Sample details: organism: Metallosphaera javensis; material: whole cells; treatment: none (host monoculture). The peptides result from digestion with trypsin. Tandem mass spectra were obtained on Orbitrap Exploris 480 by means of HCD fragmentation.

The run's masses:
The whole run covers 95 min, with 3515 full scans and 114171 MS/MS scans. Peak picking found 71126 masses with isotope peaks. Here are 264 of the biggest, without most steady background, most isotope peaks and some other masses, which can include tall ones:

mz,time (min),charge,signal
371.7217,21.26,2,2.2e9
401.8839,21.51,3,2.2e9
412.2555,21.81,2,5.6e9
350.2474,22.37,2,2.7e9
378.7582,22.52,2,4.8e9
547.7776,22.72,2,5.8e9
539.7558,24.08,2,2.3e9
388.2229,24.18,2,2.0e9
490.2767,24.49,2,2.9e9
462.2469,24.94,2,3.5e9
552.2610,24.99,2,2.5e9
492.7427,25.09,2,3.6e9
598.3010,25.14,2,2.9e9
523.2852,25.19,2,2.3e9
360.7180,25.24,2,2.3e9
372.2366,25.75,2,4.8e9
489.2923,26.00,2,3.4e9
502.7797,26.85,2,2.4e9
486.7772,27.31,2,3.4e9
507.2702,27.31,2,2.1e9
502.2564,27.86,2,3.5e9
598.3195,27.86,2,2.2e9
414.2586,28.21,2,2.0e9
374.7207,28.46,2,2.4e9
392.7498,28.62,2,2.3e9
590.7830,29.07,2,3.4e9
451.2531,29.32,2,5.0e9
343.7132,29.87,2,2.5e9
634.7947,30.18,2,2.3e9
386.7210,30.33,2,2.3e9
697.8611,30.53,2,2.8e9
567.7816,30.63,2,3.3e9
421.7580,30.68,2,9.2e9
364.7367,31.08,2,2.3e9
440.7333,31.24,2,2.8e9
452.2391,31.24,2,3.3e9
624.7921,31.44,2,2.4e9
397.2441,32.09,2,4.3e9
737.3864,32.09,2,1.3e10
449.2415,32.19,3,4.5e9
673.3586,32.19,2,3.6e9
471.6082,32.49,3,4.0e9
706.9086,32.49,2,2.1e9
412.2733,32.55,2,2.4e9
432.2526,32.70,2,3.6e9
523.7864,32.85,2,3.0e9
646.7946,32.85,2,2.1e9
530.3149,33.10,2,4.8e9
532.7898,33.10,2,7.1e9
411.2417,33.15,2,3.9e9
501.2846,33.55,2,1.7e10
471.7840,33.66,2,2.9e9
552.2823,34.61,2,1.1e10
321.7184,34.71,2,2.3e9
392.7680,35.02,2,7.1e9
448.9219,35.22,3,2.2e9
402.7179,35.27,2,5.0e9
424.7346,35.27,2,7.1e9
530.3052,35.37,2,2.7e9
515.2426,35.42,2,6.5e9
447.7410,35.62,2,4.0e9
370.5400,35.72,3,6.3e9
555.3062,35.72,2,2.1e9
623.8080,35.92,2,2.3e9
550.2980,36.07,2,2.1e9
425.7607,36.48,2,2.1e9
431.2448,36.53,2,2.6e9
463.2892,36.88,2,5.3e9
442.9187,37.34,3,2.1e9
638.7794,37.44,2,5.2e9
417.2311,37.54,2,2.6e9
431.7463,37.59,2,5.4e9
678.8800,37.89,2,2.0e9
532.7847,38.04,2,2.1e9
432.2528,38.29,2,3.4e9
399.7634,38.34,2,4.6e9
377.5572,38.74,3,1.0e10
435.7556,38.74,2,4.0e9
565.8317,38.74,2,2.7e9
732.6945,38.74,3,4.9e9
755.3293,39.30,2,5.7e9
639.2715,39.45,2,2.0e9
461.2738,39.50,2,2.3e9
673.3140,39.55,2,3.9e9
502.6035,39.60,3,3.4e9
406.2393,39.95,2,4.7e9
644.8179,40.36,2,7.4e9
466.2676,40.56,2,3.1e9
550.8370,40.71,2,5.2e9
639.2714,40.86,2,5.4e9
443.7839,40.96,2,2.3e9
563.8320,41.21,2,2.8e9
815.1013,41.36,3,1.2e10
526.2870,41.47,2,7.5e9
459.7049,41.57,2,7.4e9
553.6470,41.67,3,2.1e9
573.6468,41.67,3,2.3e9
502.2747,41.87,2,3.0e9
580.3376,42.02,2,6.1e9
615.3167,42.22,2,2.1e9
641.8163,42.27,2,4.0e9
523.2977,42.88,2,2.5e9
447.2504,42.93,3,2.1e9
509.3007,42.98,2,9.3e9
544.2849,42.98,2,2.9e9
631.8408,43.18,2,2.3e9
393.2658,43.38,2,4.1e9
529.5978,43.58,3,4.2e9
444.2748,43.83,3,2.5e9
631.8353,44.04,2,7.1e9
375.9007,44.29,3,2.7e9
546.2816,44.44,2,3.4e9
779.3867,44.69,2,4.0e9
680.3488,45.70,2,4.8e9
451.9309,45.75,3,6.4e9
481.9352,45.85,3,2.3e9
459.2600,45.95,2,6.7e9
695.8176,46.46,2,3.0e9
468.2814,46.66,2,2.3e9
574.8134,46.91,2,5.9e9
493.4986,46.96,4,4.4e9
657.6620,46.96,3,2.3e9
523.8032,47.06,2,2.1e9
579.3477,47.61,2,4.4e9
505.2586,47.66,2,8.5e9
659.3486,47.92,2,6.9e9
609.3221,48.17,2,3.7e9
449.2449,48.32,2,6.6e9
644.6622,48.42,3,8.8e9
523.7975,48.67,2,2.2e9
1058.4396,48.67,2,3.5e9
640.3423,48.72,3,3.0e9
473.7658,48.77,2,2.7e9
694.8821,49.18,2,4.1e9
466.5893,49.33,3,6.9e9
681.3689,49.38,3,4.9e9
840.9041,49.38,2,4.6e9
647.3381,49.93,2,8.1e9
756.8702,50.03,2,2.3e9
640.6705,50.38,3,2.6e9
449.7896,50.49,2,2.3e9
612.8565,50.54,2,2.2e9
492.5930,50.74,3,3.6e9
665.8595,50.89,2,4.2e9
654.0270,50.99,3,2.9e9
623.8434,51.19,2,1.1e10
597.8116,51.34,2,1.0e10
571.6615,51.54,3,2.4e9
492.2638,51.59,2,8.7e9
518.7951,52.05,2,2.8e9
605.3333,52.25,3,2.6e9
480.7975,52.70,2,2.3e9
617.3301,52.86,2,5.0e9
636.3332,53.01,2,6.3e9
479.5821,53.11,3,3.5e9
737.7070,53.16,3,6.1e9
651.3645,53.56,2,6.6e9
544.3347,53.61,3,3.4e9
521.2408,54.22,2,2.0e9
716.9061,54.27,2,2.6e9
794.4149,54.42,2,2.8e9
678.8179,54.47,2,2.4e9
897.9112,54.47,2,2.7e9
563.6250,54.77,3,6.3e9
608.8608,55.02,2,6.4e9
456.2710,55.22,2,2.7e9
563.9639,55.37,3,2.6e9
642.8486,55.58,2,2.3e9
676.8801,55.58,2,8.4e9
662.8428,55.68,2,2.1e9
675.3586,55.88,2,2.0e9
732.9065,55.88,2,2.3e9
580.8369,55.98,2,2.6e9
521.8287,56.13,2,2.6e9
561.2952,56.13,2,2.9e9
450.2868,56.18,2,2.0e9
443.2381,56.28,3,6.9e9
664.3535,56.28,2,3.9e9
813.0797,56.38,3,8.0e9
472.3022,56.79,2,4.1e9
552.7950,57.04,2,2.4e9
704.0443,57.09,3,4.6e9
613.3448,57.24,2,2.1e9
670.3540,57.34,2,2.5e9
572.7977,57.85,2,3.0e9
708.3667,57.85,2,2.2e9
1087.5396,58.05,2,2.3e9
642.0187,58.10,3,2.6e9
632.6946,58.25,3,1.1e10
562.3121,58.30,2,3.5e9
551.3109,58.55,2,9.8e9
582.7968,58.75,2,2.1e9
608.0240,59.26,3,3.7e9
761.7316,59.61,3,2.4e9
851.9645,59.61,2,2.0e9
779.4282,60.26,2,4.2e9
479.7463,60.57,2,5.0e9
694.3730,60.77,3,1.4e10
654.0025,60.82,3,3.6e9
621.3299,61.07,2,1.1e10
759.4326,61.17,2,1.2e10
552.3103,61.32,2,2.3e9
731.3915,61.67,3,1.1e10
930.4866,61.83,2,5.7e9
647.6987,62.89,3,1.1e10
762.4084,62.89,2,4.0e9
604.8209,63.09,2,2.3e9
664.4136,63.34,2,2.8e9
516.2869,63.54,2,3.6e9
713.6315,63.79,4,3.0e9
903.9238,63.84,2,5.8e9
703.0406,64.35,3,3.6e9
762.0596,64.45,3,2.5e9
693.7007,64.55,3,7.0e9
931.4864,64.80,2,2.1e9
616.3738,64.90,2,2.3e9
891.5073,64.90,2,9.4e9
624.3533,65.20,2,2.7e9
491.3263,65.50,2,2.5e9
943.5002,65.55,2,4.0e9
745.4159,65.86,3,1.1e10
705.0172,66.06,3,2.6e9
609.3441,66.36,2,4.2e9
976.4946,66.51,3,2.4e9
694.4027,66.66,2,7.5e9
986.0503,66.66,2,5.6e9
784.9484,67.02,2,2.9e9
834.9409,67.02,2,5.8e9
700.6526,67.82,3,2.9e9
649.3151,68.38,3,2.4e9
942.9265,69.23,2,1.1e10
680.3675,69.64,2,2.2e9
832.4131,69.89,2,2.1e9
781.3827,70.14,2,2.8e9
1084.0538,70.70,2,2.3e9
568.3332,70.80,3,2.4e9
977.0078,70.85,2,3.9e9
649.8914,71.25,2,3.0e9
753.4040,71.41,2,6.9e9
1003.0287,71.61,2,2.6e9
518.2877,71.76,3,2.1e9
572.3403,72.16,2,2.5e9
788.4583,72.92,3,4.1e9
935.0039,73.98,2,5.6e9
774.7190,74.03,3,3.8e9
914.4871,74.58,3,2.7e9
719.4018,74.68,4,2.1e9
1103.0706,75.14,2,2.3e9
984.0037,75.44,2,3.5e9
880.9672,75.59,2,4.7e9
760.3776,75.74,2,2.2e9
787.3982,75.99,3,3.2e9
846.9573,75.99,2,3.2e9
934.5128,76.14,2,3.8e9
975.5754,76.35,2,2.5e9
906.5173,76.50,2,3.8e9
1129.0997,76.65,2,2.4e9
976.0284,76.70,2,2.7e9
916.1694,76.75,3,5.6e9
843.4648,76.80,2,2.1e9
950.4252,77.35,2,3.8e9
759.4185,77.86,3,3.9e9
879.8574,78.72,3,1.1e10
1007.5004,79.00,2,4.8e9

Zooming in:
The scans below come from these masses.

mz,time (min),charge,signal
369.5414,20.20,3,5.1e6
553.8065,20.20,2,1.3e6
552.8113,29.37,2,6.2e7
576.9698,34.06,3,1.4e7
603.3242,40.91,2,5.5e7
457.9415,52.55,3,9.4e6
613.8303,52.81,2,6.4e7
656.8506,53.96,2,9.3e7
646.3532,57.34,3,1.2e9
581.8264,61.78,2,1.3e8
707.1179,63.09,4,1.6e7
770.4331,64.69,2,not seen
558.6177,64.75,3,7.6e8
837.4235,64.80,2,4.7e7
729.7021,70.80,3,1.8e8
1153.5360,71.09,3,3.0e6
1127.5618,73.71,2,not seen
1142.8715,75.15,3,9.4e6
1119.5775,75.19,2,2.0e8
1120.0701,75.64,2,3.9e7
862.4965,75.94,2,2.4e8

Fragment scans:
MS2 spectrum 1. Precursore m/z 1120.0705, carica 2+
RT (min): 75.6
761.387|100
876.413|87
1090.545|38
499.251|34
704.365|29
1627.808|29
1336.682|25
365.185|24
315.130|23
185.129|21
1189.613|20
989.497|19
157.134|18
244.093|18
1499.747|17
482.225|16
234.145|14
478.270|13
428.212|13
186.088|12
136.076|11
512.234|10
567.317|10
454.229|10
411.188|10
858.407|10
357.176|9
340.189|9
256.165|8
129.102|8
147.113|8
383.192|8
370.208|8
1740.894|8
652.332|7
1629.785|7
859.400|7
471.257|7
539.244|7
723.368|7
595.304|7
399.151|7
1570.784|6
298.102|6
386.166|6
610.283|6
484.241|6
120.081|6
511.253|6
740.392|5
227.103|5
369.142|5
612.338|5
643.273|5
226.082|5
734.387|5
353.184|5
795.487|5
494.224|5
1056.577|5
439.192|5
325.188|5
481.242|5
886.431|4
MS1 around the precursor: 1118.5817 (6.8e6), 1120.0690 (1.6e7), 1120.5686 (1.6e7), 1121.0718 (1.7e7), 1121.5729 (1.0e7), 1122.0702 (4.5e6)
Proposed sequence: ALANEIGAYFVTIN[+0.9840]GPEIMSK, secure
Fragment assignments:
mz,ion
120.081,immonium F
129.102,y1-H2O
136.076,immonium Y
147.113,y1
157.134,a2
185.129,b2
186.088,internal AN
226.082,internal NE-H2O
227.103,internal PE
234.145,y2
244.093,internal NE
256.165,b3
315.130,internal ANE
340.189,internal PEI
353.184,b4-NH3
357.176,internal NEI
365.185,y3
370.208,b4
383.192,internal IN[+0.9840]GP
399.151,internal N[+0.9840]GPE
428.212,internal LANE
471.257,a5
478.270,y4
481.242,b5-H2O
482.225,b5-NH3
499.251,b5
511.253,internal YFVT
612.338,b6
652.332,b7-NH3
704.365,y6
723.368,b8-NH3
740.392,b8
761.387,y7
858.407,y8-H2O
876.413,y8
886.431,b9-NH3
989.497,y9
1090.545,y10
1189.613,y11
1336.682,y12
1499.747,y13
1570.784,y14
1627.808,y15
1740.894,y16

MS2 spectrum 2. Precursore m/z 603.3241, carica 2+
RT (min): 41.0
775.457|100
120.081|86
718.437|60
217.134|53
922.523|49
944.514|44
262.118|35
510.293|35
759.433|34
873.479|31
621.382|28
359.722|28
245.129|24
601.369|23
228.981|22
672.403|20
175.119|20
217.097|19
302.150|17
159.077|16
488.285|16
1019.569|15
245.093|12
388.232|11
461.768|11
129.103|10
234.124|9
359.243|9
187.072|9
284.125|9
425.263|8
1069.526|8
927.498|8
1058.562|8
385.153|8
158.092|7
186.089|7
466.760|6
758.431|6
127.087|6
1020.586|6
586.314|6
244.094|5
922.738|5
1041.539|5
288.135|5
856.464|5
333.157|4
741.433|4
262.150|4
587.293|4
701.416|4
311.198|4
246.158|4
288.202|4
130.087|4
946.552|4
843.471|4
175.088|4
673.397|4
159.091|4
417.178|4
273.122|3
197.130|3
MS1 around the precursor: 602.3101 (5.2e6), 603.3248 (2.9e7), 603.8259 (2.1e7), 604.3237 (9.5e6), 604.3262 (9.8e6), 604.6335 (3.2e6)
Proposed sequence: DAPFGPPVHIR, secure
Fragment assignments:
mz,ion
120.081,immonium F
158.092,y1-NH3
159.077,a2
175.119,y1
187.072,b2
197.130,internal PV
217.134,internal PF-CO
245.129,internal PF
284.125,b3
288.202,y2
302.150,internal PFG
311.198,y5^2+
359.722,y6^2+
388.232,y7^2+
425.263,y3
461.768,y8^2+
510.293,y9^2+
621.382,y5
701.416,y6-NH3
718.437,y6
758.431,y7-NH3
775.457,y7
922.523,y8
1019.569,y9

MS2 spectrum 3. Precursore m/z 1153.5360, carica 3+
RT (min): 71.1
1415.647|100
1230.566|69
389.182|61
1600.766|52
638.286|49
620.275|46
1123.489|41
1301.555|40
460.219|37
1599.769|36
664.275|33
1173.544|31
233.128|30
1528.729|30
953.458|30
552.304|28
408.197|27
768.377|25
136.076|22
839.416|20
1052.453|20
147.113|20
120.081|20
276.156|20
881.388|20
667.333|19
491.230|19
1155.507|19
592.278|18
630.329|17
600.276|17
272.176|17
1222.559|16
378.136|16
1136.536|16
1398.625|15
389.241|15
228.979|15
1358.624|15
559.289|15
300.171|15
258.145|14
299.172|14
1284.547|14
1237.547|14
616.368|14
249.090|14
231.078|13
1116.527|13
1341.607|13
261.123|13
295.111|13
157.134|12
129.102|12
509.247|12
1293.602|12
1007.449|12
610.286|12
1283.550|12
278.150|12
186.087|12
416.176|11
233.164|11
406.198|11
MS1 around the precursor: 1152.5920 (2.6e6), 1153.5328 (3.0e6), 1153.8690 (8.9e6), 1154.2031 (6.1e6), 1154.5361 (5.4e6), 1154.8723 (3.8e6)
Proposed sequence: LFM[+15.9949]TEPSGQFM[+15.9949]PYQAVAIGQGGYNATDYLEK, secure
Fragment assignments:
mz,ion
120.081,immonium F
129.102,y1-H2O
136.076,immonium Y
147.113,y1
186.087,internal GQ
231.078,internal M[+15.9949]T-H2O
233.128,internal PY-CO
233.164,a2
249.090,internal M[+15.9949]T
258.145,y2-H2O
261.123,internal PY
276.156,y2
295.111,internal FM[+15.9949]
299.172,internal QAV
378.136,internal M[+15.9949]TE
389.182,internal PYQ
389.241,y3
406.198,internal YLE
408.197,b3
460.219,internal PYQA
491.230,b4-H2O
509.247,b4
552.304,y4
559.289,internal PYQAV
620.275,b5-H2O
630.329,internal PYQAVA
638.286,b5
664.275,internal PSGQFM[+15.9949]
667.333,y5
768.377,y6
839.416,y7
953.458,y8
1007.449,b9
1116.527,y9
1173.544,y10
1230.566,y11
1283.550,b11-H2O
1284.547,b11-H2O 13C
1301.555,b11
1341.607,y12-NH3
1358.624,y12
1415.647,y13
1528.729,y14
1599.769,y15
1600.766,y15 13C

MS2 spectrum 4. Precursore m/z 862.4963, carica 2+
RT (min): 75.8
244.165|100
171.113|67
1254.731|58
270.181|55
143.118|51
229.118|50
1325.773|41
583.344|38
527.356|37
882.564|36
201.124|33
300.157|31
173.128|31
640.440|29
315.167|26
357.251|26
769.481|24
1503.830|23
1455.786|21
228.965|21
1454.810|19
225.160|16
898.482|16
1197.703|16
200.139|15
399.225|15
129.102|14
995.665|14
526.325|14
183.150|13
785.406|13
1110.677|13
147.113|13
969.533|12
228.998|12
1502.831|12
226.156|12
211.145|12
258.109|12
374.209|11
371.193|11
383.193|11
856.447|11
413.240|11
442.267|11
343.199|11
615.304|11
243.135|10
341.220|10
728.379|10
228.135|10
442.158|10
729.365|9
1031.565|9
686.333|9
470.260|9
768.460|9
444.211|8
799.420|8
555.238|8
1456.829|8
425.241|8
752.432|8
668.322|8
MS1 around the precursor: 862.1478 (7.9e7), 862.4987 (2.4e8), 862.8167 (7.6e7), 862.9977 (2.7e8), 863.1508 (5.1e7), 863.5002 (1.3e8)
Proposed sequence: GLVEAGSDILEIGLLPK, secure
Fragment assignments:
mz,ion
129.102,y1-H2O
143.118,a2
147.113,y1
171.113,b2
183.150,internal LP-CO
201.124,internal VE-CO
211.145,internal LP
226.156,y2-H2O
229.118,internal VE
243.135,internal LE
244.165,y2
258.109,internal EAG
270.181,b3
300.157,internal VEA
357.251,y3
399.225,b4
413.240,internal LVEA
442.267,a5
470.260,b5
527.356,y5
640.440,y6
769.481,y7
882.564,y8
1110.677,y10
1197.703,y11
1254.731,y12
1325.773,y13
1454.810,y14

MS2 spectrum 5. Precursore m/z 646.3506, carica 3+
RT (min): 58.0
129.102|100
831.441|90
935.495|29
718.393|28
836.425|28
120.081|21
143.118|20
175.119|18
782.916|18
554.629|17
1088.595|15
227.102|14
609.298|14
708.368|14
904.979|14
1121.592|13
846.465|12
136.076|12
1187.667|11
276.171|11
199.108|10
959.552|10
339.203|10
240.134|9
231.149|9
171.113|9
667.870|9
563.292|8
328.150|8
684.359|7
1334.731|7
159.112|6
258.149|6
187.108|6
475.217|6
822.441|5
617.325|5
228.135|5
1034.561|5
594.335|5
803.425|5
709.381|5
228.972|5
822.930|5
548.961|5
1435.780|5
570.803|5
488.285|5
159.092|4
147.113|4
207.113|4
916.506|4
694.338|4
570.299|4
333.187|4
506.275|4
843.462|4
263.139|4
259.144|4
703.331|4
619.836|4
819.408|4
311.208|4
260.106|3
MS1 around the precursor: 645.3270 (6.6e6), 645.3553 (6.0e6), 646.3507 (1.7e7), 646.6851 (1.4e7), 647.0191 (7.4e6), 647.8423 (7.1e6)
Proposed sequence: KFPETFVEISK[+14.0157]ELAER, probable
Fragment assignments:
mz,ion
120.081,immonium F
175.119,y1
199.108,internal PE-CO
227.102,internal PE
259.144,b2-NH3
276.171,b2
328.150,internal PET
475.217,internal FPET
488.285,y4
554.629,y14^3+
594.335,y10^2+
617.325,y5
667.870,y11^2+
703.331,internal PETFVE
718.393,y12^2+
782.916,y13^2+
822.441,y14-H2O^2+
822.930,y14-NH3^2+
831.441,y14^2+
846.465,y7
904.979,y15^2+
959.552,y8
1088.595,y9
1187.667,y10
1334.731,y11
1435.780,y12

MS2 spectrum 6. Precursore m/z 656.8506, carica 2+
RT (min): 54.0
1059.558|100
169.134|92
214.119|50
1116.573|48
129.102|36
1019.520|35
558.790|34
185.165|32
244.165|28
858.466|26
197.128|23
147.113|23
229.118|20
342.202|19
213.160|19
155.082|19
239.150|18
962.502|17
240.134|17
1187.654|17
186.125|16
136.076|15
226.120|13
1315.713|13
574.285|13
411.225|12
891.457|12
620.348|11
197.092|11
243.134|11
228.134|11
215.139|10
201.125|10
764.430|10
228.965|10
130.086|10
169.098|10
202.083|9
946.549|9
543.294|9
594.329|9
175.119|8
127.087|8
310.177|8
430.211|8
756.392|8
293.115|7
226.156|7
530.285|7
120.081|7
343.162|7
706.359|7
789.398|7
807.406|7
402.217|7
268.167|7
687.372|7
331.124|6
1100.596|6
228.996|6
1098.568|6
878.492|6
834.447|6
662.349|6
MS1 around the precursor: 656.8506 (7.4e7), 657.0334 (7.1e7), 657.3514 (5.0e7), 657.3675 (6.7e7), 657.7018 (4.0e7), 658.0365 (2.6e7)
Proposed sequence: PVPGAGFLYTYK, secure
Fragment assignments:
mz,ion
120.081,immonium F
129.102,y1-H2O
130.086,y1-NH3
136.076,immonium Y
147.113,y1
169.134,a2
197.128,b2
226.120,internal PGA
310.177,y2
411.225,y3
430.211,internal PGAGF
543.294,internal PGAGFL
558.790,y10^2+
574.285,y4
687.372,y5
834.447,y6
891.457,y7
962.502,y8
1019.520,y9
1098.568,y10-H2O
1116.573,y10

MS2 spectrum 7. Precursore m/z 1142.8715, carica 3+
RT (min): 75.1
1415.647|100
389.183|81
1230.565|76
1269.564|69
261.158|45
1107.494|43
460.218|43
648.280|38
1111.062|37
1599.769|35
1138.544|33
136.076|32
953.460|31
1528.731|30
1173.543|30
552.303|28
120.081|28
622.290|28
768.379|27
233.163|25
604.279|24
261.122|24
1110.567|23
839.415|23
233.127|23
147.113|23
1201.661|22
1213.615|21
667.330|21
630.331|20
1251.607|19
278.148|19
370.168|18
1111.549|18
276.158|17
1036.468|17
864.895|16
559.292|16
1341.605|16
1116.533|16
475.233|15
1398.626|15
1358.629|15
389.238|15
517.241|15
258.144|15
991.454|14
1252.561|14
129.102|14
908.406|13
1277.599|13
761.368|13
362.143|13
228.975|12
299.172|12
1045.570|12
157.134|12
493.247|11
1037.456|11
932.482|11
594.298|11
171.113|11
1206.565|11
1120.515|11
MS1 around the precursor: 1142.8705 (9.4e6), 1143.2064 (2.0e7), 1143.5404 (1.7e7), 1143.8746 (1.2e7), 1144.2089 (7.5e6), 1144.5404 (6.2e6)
Against scan 3, the neutral mass is about 31.99 Da lighter. Shared peaks include that scan's y8, y9, y10, y11, y12, y13, y14 and y15. Moved by the same mass: scan 3's b11 to 1269.564.
Proposed sequence: LFMTEPSGQFMPYQAVAIGQGGYNATDYLEK, secure
Fragment assignments:
mz,ion
120.081,immonium F
129.102,y1-H2O
136.076,immonium Y
147.113,y1
171.113,internal AV
233.127,internal PY-CO
233.163,a2
258.144,y2-H2O
261.122,internal PY
261.158,b2
276.158,y2
299.172,internal QAV
389.183,internal PYQ
389.238,y3
460.218,internal PYQA
475.233,b4-H2O
493.247,b4
517.241,internal PSGQF
552.303,y4
559.292,internal PYQAV
594.298,a5
604.279,b5-H2O
622.290,b5
648.280,internal PSGQFM
667.330,y5
768.379,y6
839.415,y7
953.460,y8
991.454,b9
1116.533,y9
1120.515,b10-H2O
1173.543,y10
1230.565,y11
1269.564,b11
1341.605,y12-NH3
1358.629,y12
1398.626,y13-NH3
1415.647,y13
1528.731,y14
1599.769,y15

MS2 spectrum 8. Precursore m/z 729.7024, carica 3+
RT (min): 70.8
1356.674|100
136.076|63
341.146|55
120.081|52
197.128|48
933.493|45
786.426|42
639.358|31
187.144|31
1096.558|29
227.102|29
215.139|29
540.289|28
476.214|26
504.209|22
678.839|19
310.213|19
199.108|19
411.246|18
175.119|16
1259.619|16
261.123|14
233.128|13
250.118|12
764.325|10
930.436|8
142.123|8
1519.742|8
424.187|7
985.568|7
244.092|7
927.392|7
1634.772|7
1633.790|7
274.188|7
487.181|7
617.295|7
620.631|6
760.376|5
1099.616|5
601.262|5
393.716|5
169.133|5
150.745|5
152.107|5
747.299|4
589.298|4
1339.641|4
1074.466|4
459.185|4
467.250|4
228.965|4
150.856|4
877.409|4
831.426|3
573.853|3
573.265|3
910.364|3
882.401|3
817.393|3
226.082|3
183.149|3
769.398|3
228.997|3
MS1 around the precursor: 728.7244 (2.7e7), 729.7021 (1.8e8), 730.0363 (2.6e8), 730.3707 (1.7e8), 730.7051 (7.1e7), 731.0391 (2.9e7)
Proposed sequence: LTLPENYPYYFFVEHVR, secure
Fragment assignments:
mz,ion
120.081,immonium F
136.076,immonium Y
175.119,y1
187.144,a2
197.128,b2-H2O
199.108,internal PE-CO
215.139,b2
226.082,internal EN-H2O
227.102,internal PE
233.128,internal YP-CO
244.092,internal EN
261.123,internal YP
274.188,y2
310.213,b3-H2O
341.146,internal PEN
393.716,y6^2+
411.246,y3
424.187,internal YPY
467.250,y7^2+
504.209,internal PENY
540.289,y4
601.262,internal PENYP
620.631,y14^3+
639.358,y5
678.839,y10^2+
760.376,y11^2+
764.325,internal PENYPY
769.398,y6-NH3
786.426,y6
817.393,y12^2+
831.426,b7
930.436,y14^2+
933.493,y7
1096.558,y8
1259.619,y9
1339.641,y10-NH3
1356.674,y10
1519.742,y11
1633.790,y12

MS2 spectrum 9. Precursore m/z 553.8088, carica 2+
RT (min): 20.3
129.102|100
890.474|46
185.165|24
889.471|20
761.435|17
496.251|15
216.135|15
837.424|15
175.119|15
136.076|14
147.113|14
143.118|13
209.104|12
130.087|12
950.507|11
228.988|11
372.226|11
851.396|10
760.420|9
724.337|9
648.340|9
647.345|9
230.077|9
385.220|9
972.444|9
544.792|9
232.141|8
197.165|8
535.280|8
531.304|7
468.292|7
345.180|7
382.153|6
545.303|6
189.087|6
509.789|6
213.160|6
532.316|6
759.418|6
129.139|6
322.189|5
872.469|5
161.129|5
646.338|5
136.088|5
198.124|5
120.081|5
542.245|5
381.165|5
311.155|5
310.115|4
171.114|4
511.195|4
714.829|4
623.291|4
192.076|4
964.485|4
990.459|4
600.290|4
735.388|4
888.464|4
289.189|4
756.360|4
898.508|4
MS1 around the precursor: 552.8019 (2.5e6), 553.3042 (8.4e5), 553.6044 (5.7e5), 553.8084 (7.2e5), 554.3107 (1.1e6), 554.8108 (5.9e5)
Proposed sequence: AHLLHYPQK, favoured
Fragment assignments:
mz,ion
129.102,y1-H2O
130.087,y1-NH3
136.076,immonium Y
147.113,y1
209.104,b2
322.189,b3
372.226,y3
535.280,y4
545.303,precursor-NH3^2+
735.388,b6
898.508,y7

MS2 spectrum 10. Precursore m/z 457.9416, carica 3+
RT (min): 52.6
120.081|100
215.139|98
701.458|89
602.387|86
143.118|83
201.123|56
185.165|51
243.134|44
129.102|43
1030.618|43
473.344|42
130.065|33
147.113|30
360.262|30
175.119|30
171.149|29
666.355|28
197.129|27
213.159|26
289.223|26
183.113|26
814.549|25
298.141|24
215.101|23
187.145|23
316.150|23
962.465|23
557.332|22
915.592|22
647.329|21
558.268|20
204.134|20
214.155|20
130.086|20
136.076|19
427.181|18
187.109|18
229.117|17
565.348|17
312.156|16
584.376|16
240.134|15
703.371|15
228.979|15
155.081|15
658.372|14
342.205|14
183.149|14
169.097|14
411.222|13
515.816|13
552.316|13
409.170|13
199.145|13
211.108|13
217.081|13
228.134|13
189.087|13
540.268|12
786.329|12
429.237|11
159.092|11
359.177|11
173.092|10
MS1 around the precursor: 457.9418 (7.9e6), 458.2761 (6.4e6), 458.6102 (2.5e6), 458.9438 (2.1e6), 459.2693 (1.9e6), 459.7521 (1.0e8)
Proposed sequence: IEVDTLVELAK[+14.0157]K, probable
Fragment assignments:
mz,ion
129.102,y1-H2O
130.086,y1-NH3
147.113,y1
215.139,a2
243.134,b2
289.223,y2
298.141,internal VDT-H2O
316.150,internal VDT
342.205,b3
360.262,y3
429.237,internal VDTL
473.344,y4
515.816,y9^2+
540.268,b5-H2O
558.268,b5
565.348,y10^2+
584.376,y5-H2O
602.387,y5
701.458,y6
814.549,y7
915.592,y8
1030.618,y9

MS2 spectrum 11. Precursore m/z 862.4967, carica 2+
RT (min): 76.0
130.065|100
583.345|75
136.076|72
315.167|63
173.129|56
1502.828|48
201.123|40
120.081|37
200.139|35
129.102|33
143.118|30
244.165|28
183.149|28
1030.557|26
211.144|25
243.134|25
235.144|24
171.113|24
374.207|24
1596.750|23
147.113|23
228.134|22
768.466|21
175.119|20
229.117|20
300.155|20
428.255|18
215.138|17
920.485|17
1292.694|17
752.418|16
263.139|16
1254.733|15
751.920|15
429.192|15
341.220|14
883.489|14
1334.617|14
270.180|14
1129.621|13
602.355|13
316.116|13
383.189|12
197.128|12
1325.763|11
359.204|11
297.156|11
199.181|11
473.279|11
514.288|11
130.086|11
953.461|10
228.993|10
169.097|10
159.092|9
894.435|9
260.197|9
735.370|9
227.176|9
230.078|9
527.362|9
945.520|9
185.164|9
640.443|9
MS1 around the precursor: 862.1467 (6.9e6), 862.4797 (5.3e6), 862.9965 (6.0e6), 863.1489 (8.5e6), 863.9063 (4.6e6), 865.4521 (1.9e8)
The same precursor as scan 4 and at about the same time. The peaks in common include scan 4's b2, b3, y1, y2, y5, y6, y12 and y13.
Proposed sequence: GLVEAGSDILEIGLLPK, probable
Fragment assignments:
mz,ion
129.102,y1-H2O
130.086,y1-NH3
143.118,a2
147.113,y1
171.113,b2
244.165,y2
270.180,b3
527.362,y5
640.443,y6
1254.733,y12
1325.763,y13

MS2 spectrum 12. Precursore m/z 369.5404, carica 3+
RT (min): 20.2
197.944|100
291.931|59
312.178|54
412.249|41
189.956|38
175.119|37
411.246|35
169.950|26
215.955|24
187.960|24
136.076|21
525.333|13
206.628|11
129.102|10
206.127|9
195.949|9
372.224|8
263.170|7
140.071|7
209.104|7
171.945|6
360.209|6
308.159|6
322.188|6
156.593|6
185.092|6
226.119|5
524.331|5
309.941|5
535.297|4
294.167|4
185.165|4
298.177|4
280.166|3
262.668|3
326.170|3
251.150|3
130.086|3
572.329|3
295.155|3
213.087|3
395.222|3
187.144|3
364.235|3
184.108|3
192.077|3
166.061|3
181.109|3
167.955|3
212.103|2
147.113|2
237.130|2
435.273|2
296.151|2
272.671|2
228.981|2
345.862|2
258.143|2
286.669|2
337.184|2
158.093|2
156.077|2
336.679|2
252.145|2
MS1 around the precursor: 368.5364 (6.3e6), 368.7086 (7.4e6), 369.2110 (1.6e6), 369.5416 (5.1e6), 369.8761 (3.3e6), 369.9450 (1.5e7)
Proposed sequence: AHLLHYPQK, uncertain
Fragment assignments:
mz,ion
129.102,y1-H2O
130.086,y1-NH3
136.076,immonium Y
147.113,y1
181.109,a2
209.104,b2
258.143,y2-NH3
286.669,b5^2+
322.188,b3
336.679,y5^2+
345.862,y8^3+
372.224,y3
435.273,b4
572.329,b5

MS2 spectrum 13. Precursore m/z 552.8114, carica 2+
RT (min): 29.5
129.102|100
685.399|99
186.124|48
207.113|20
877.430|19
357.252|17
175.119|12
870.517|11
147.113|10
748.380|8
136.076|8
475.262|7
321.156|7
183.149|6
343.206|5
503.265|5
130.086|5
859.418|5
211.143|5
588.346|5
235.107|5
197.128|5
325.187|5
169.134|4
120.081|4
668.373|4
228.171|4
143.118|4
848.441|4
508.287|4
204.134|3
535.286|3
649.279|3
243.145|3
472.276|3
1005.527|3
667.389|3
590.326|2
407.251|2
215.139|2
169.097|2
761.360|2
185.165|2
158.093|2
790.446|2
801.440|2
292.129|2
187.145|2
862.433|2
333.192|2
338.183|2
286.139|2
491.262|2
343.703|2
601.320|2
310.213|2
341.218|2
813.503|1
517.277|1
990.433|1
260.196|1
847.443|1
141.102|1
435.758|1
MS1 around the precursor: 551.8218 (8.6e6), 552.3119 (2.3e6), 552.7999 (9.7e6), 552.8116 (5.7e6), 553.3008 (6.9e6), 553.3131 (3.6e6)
Proposed sequence: SFGKPIGTAAR, secure
Fragment assignments:
mz,ion
120.081,immonium F
158.093,y1-NH3
175.119,y1
207.113,a2
235.107,b2
292.129,b3
333.192,internal FGK
343.206,y7^2+
407.251,y8^2+
435.758,y9^2+
475.262,y5
517.277,b5
588.346,y6
667.389,y7-H2O
668.373,y7-NH3
685.399,y7
870.517,y9

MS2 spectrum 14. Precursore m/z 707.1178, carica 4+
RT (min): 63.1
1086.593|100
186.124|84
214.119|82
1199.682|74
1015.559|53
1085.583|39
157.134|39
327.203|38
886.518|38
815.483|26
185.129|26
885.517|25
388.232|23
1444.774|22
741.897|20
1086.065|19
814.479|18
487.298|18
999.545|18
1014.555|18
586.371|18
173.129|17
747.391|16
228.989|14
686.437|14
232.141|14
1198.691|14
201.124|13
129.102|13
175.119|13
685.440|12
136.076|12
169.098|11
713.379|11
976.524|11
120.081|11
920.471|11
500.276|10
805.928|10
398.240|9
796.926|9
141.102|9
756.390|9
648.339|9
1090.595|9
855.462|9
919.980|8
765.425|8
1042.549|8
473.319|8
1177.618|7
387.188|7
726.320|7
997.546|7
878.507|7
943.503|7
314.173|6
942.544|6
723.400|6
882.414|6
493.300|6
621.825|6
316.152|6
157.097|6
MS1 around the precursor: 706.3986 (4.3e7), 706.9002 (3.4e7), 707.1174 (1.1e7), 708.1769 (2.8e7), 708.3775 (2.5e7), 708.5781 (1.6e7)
Proposed sequence: ALSDLGVSMIEAGHPAVSPDIYEGIKR, secure
Fragment assignments:
mz,ion
136.076,immonium Y
157.134,a2
175.119,y1
185.129,b2
387.188,b4
473.319,y4
500.276,b5
765.425,y6
855.462,y16^2+
878.507,y7
919.980,y17^2+
976.524,y18^2+
1090.595,y9
1177.618,y10
1444.774,y13
Further peaks fit a co-eluting peptide: NVLAEAEVVVGVGR, charge 2, m/z 706.40; its peaks: b2 214.119, y2 232.141, b3 327.203, y4 388.232, b4 398.240, y5 487.298, y6 586.371, y7 685.440, y8 814.479, y9 885.517, y10 1014.555

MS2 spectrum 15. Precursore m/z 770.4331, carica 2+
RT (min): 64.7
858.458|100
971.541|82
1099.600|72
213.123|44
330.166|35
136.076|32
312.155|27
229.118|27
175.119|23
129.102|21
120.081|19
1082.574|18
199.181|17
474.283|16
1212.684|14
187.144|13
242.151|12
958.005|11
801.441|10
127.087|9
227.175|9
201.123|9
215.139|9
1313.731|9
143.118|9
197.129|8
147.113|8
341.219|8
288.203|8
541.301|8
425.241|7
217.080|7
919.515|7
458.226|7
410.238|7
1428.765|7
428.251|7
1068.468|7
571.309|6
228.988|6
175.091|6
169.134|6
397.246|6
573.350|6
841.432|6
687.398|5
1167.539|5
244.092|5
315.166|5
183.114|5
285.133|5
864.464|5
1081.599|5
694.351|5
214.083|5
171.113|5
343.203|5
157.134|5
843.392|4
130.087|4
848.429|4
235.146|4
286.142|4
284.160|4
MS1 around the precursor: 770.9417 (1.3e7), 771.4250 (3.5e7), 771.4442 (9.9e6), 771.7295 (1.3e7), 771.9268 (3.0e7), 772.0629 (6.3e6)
Proposed sequence: IDPLQLGNNVWLR picked at isotope +2, secure
Fragment assignments:
mz,ion
143.118,internal LG-CO
171.113,internal LG
175.119,y1
201.123,a2
229.118,b2
242.151,internal LQ
288.203,y2
474.283,y3
573.350,y4
687.398,y5
801.441,y6
841.432,y7-NH3
858.458,y7
971.541,y8
1082.574,y9-NH3
1099.600,y9
1212.684,y10

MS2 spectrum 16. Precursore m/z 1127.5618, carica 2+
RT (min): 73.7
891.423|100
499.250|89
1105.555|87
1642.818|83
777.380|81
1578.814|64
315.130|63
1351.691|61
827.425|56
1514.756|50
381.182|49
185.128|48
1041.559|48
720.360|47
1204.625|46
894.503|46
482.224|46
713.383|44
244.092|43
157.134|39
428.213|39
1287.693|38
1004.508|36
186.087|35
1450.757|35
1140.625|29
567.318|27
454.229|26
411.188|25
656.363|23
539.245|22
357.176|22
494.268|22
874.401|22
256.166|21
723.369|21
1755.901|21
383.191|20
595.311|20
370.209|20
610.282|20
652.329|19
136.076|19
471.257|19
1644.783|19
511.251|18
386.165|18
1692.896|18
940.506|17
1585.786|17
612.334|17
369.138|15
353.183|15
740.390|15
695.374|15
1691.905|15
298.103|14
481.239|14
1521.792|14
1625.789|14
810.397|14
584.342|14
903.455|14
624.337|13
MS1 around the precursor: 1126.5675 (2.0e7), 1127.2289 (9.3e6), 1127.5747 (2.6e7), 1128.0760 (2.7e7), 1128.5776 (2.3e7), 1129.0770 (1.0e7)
Compared with scan 1, the neutral mass is about 14.98 Da heavier. Shared peaks include that scan's b2, b3, b4, b5, b6 and b8. Shifted by that mass: that scan's y12 to 1351.691, y13 to 1514.756, y14 to 1585.786, y15 to 1642.818, y16 to 1755.901.
Proposed sequence: ALANEIGAYFVTINGPEIM[+15.9949]SK, probable
Fragment assignments:
mz,ion
136.076,immonium Y
157.134,a2
185.128,b2
186.087,internal AN
244.092,internal NE
256.166,b3
315.130,internal ANE
353.183,b4-NH3
357.176,internal NEI
370.209,b4
381.182,y3
428.213,internal LANE
471.257,a5
481.239,b5-H2O
482.224,b5-NH3
494.268,y4
499.250,b5
511.251,internal YFVT
584.342,a6
595.311,b6-NH3
612.334,b6
652.329,b7-NH3
656.363,y6-CH4SO
713.383,y7-CH4SO
720.360,y6
723.369,b8-NH3
740.390,b8
777.380,y7
827.425,y8-CH4SO
874.401,y8-NH3
891.423,y8
903.455,b9
940.506,y9-CH4SO
1004.508,y9
1041.559,y10-CH4SO
1105.555,y10
1140.625,y11-CH4SO
1204.625,y11
1287.693,y12-CH4SO
1351.691,y12
1450.757,y13-CH4SO
1514.756,y13
1521.792,y14-CH4SO
1578.814,y15-CH4SO
1585.786,y14
1625.789,y15-NH3
1642.818,y15
1691.905,y16-CH4SO
1692.896,y16-CH4SO 13C
1755.901,y16

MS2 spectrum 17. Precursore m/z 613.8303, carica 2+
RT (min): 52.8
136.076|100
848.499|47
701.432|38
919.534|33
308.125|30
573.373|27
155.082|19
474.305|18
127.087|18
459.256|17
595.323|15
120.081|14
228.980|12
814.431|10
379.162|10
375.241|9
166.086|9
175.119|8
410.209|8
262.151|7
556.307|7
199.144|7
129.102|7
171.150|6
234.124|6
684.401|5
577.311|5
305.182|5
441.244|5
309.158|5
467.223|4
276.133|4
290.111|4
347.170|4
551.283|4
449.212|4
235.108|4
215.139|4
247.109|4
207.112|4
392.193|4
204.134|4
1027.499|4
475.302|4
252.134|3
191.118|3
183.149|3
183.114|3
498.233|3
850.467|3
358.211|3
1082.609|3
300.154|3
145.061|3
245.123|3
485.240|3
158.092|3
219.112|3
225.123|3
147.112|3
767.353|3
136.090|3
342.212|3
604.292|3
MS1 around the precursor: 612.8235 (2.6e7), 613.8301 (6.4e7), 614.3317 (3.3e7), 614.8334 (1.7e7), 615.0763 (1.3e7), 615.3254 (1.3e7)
Proposed sequence: SGYAFQVVLSR, secure
Fragment assignments:
mz,ion
120.081,immonium F
136.076,immonium Y
145.061,b2
158.092,y1-NH3
171.150,internal VV-CO
175.119,y1
191.118,internal AF-CO
199.144,internal VV
207.112,internal YA-CO
219.112,internal AF
235.108,internal YA
245.123,y2-NH3
262.151,y2
276.133,internal FQ
290.111,b3-H2O
308.125,b3
342.212,y6-H2O^2+
347.170,internal AFQ
358.211,y3-NH3
379.162,b4
474.305,y4
573.373,y5
684.401,y6-NH3
701.432,y6
848.499,y7
919.534,y8
1082.609,y9

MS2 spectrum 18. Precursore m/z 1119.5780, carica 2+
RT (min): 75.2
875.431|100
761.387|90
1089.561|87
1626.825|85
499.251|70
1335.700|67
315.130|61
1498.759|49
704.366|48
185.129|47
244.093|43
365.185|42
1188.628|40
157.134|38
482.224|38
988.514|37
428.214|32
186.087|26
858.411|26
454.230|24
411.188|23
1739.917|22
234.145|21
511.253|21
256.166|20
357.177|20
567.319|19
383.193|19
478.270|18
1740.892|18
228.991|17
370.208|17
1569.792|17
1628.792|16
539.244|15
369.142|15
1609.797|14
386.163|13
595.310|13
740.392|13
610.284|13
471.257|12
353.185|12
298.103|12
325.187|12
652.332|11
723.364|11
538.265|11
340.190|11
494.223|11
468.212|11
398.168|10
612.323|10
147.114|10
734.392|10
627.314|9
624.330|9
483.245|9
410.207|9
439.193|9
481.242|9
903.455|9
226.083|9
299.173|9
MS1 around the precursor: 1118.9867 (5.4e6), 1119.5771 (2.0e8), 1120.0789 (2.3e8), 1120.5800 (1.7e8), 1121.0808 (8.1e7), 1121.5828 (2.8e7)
Relative to scan 1, this peptide measures about 0.99 Da lighter. Recurring here: scan 1's b5, b8, y1, y2, y3, y4, y6 and y7. Moved by the same mass: scan 1's y8 to 875.431, y9 to 988.514, y10 to 1089.561, y11 to 1188.628, y12 to 1335.700.
Proposed sequence: ALANEIGAYFVTINGPEIMSK, secure
Fragment assignments:
mz,ion
147.114,y1
157.134,a2
185.129,b2
186.087,internal AN
226.083,internal NE-H2O
234.145,y2
244.093,internal NE
256.166,b3
299.173,internal LAN
315.130,internal ANE
353.185,b4-NH3
357.177,internal NEI
365.185,y3
370.208,b4
398.168,internal NGPE
410.207,internal YFV
428.214,internal LANE
471.257,a5
478.270,y4
481.242,b5-H2O
482.224,b5-NH3
499.251,b5
511.253,internal YFVT
595.310,b6-NH3
652.332,b7-NH3
704.366,y6
723.364,b8-NH3
740.392,b8
761.387,y7
858.411,y8-NH3
875.431,y8
903.455,b9
988.514,y9
1089.561,y10
1188.628,y11
1335.700,y12
1498.759,y13
1569.792,y14
1609.797,y15-NH3
1626.825,y15
1739.917,y16

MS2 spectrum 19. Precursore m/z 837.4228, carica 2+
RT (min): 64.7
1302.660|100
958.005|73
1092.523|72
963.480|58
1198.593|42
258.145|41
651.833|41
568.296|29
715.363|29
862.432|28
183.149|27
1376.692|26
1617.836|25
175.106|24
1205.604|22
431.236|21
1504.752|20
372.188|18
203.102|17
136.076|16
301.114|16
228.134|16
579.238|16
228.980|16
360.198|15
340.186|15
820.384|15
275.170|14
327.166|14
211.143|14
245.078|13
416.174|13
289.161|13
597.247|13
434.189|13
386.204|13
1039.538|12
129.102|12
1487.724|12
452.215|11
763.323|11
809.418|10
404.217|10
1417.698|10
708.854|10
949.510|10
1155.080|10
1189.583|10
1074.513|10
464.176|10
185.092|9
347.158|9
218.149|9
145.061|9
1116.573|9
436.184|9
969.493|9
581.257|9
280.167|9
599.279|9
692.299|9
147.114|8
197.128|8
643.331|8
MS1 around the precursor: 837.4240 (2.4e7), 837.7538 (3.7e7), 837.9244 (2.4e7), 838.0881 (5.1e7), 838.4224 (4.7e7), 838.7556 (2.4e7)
Proposed sequence: SGLNPIETFFHAAGGR, secure
Fragment assignments:
mz,ion
145.061,b2
183.149,internal PI-CO
211.143,internal PI
228.134,internal LN
258.145,b3
289.161,y3
340.186,internal PIE
360.198,y4
372.188,b4
431.236,y5
452.215,b5-NH3
568.296,y6
651.833,y12^2+
708.854,y13^2+
715.363,y7
862.432,y8
963.480,y9
1074.513,y10-H2O
1092.523,y10
1205.604,y11
1302.660,y12

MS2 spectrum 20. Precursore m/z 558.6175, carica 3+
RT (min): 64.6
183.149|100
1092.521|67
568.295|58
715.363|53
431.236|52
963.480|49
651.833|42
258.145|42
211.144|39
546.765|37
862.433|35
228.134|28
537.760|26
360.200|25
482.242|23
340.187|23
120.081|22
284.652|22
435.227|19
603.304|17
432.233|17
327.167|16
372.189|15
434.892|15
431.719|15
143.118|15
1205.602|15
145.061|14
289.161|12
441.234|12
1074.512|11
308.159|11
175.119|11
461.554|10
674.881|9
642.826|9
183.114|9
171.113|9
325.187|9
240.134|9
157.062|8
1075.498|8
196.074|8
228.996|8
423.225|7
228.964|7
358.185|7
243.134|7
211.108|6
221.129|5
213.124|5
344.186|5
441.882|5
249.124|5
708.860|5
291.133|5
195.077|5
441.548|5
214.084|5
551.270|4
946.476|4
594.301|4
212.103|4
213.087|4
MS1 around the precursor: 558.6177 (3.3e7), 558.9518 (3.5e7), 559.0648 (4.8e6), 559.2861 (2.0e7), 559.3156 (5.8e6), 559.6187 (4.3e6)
The same neutral mass as scan 19, at another charge and at about the same time. Recurring here: scan 19's y6, y7, y8, y9, y10, y11, y12^2+ and y13^2+.
Proposed sequence: SGLNPIETFFHAAGGR, secure
Fragment assignments:
mz,ion
120.081,immonium F
143.118,internal GL-CO
145.061,b2
171.113,internal GL
175.119,y1
183.149,internal PI-CO
211.144,internal PI
212.103,internal NP
221.129,internal TF-CO
228.134,internal LN
240.134,b3-H2O
243.134,internal IE
249.124,internal TF
258.145,b3
284.652,y6^2+
289.161,y3
325.187,internal LNP
340.187,internal PIE
358.185,y7^2+
360.200,y4
372.189,b4
431.236,y5
431.719,y8^2+
441.234,internal PIET
482.242,y9^2+
537.760,y10-H2O^2+
546.765,y10^2+
551.270,y6-NH3
568.295,y6
594.301,y11-H2O^2+
603.304,y11^2+
642.826,y12-H2O^2+
651.833,y12^2+
708.860,y13^2+
715.363,y7
862.433,y8
963.480,y9
1074.512,y10-H2O
1075.498,y10-NH3
1092.521,y10
1205.602,y11

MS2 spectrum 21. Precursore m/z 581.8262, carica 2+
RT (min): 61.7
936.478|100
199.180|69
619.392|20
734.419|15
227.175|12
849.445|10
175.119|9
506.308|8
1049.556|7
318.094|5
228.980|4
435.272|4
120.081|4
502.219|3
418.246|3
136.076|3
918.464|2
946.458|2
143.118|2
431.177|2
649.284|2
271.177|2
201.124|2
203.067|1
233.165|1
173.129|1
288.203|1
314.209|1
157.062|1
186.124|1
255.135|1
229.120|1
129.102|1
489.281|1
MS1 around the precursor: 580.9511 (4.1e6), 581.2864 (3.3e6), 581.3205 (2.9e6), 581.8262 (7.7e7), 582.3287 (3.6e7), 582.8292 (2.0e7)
Proposed sequence: LISDDLAFIR, secure
Fragment assignments:
mz,ion
120.081,immonium F
173.129,internal IS-CO
175.119,y1
199.180,a2
201.124,internal IS
203.067,internal SD
227.175,b2
229.120,internal DL
271.177,y2-NH3
288.203,y2
314.209,b3
318.094,internal SDD
418.246,y3-NH3
431.177,internal ISDD
435.272,y3
489.281,y4-NH3
506.308,y4
619.392,y5
734.419,y6
849.445,y7
918.464,y8-H2O
936.478,y8
1049.556,y9

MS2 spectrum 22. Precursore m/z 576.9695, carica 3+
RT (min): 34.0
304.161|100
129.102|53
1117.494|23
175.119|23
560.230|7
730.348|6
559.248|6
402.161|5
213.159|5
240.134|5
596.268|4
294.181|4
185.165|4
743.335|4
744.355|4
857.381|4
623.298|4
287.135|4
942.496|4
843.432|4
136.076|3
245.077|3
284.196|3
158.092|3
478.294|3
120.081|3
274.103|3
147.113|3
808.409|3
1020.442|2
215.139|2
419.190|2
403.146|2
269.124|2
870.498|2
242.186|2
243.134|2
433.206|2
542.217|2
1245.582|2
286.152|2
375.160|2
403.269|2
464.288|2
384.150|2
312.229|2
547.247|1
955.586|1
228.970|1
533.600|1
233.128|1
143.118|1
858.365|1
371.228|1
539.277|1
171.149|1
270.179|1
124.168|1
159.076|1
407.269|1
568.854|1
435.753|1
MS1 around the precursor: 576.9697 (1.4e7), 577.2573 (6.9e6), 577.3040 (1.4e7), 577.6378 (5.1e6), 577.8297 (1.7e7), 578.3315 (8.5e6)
Proposed sequence: IKLEKPYNFYEER, secure
Fragment assignments:
mz,ion
120.081,immonium F
136.076,immonium Y
158.092,y1-NH3
175.119,y1
215.139,internal LE-CO
242.186,b2
243.134,internal LE
286.152,y2-H2O
287.135,y2-NH3
304.161,y2
371.228,internal KLE
433.206,y3
539.277,y12^3+
559.248,y8^2+
596.268,y4
623.298,y9^2+
743.335,y5
744.355,y11^2+
808.409,y12^2+
857.381,y6
1020.442,y7
1117.494,y8
1245.582,y9

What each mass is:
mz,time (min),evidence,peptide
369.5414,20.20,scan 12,AHLLHYPQK (only a guess)
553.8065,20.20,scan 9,AHLLHYPQK (uncertain)
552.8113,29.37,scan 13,SFGKPIGTAAR
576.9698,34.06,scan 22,IKLEKPYNFYEER
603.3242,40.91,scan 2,DAPFGPPVHIR
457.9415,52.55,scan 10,IEVDTLVELAK[+14.0157]K
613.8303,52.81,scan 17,SGYAFQVVLSR
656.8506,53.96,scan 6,PVPGAGFLYTYK
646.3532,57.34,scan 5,KFPETFVEISK[+14.0157]ELAER
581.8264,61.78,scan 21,LISDDLAFIR
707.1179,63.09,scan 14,ALSDLGVSMIEAGHPAVSPDIYEGIKR
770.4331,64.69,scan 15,IDPLQLGNNVWLR picked at isotope +2
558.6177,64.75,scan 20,SGLNPIETFFHAAGGR
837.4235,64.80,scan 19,SGLNPIETFFHAAGGR
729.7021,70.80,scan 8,LTLPENYPYYFFVEHVR
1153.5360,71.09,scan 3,LFM[+15.9949]TEPSGQFM[+15.9949]PYQAVAIGQGGYNATDYLEK
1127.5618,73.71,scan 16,ALANEIGAYFVTINGPEIM[+15.9949]SK
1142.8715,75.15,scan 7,LFMTEPSGQFMPYQAVAIGQGGYNATDYLEK
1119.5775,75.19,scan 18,ALANEIGAYFVTINGPEIMSK
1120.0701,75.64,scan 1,ALANEIGAYFVTIN[+0.9840]GPEIMSK
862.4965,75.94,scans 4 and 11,GLVEAGSDILEIGLLPK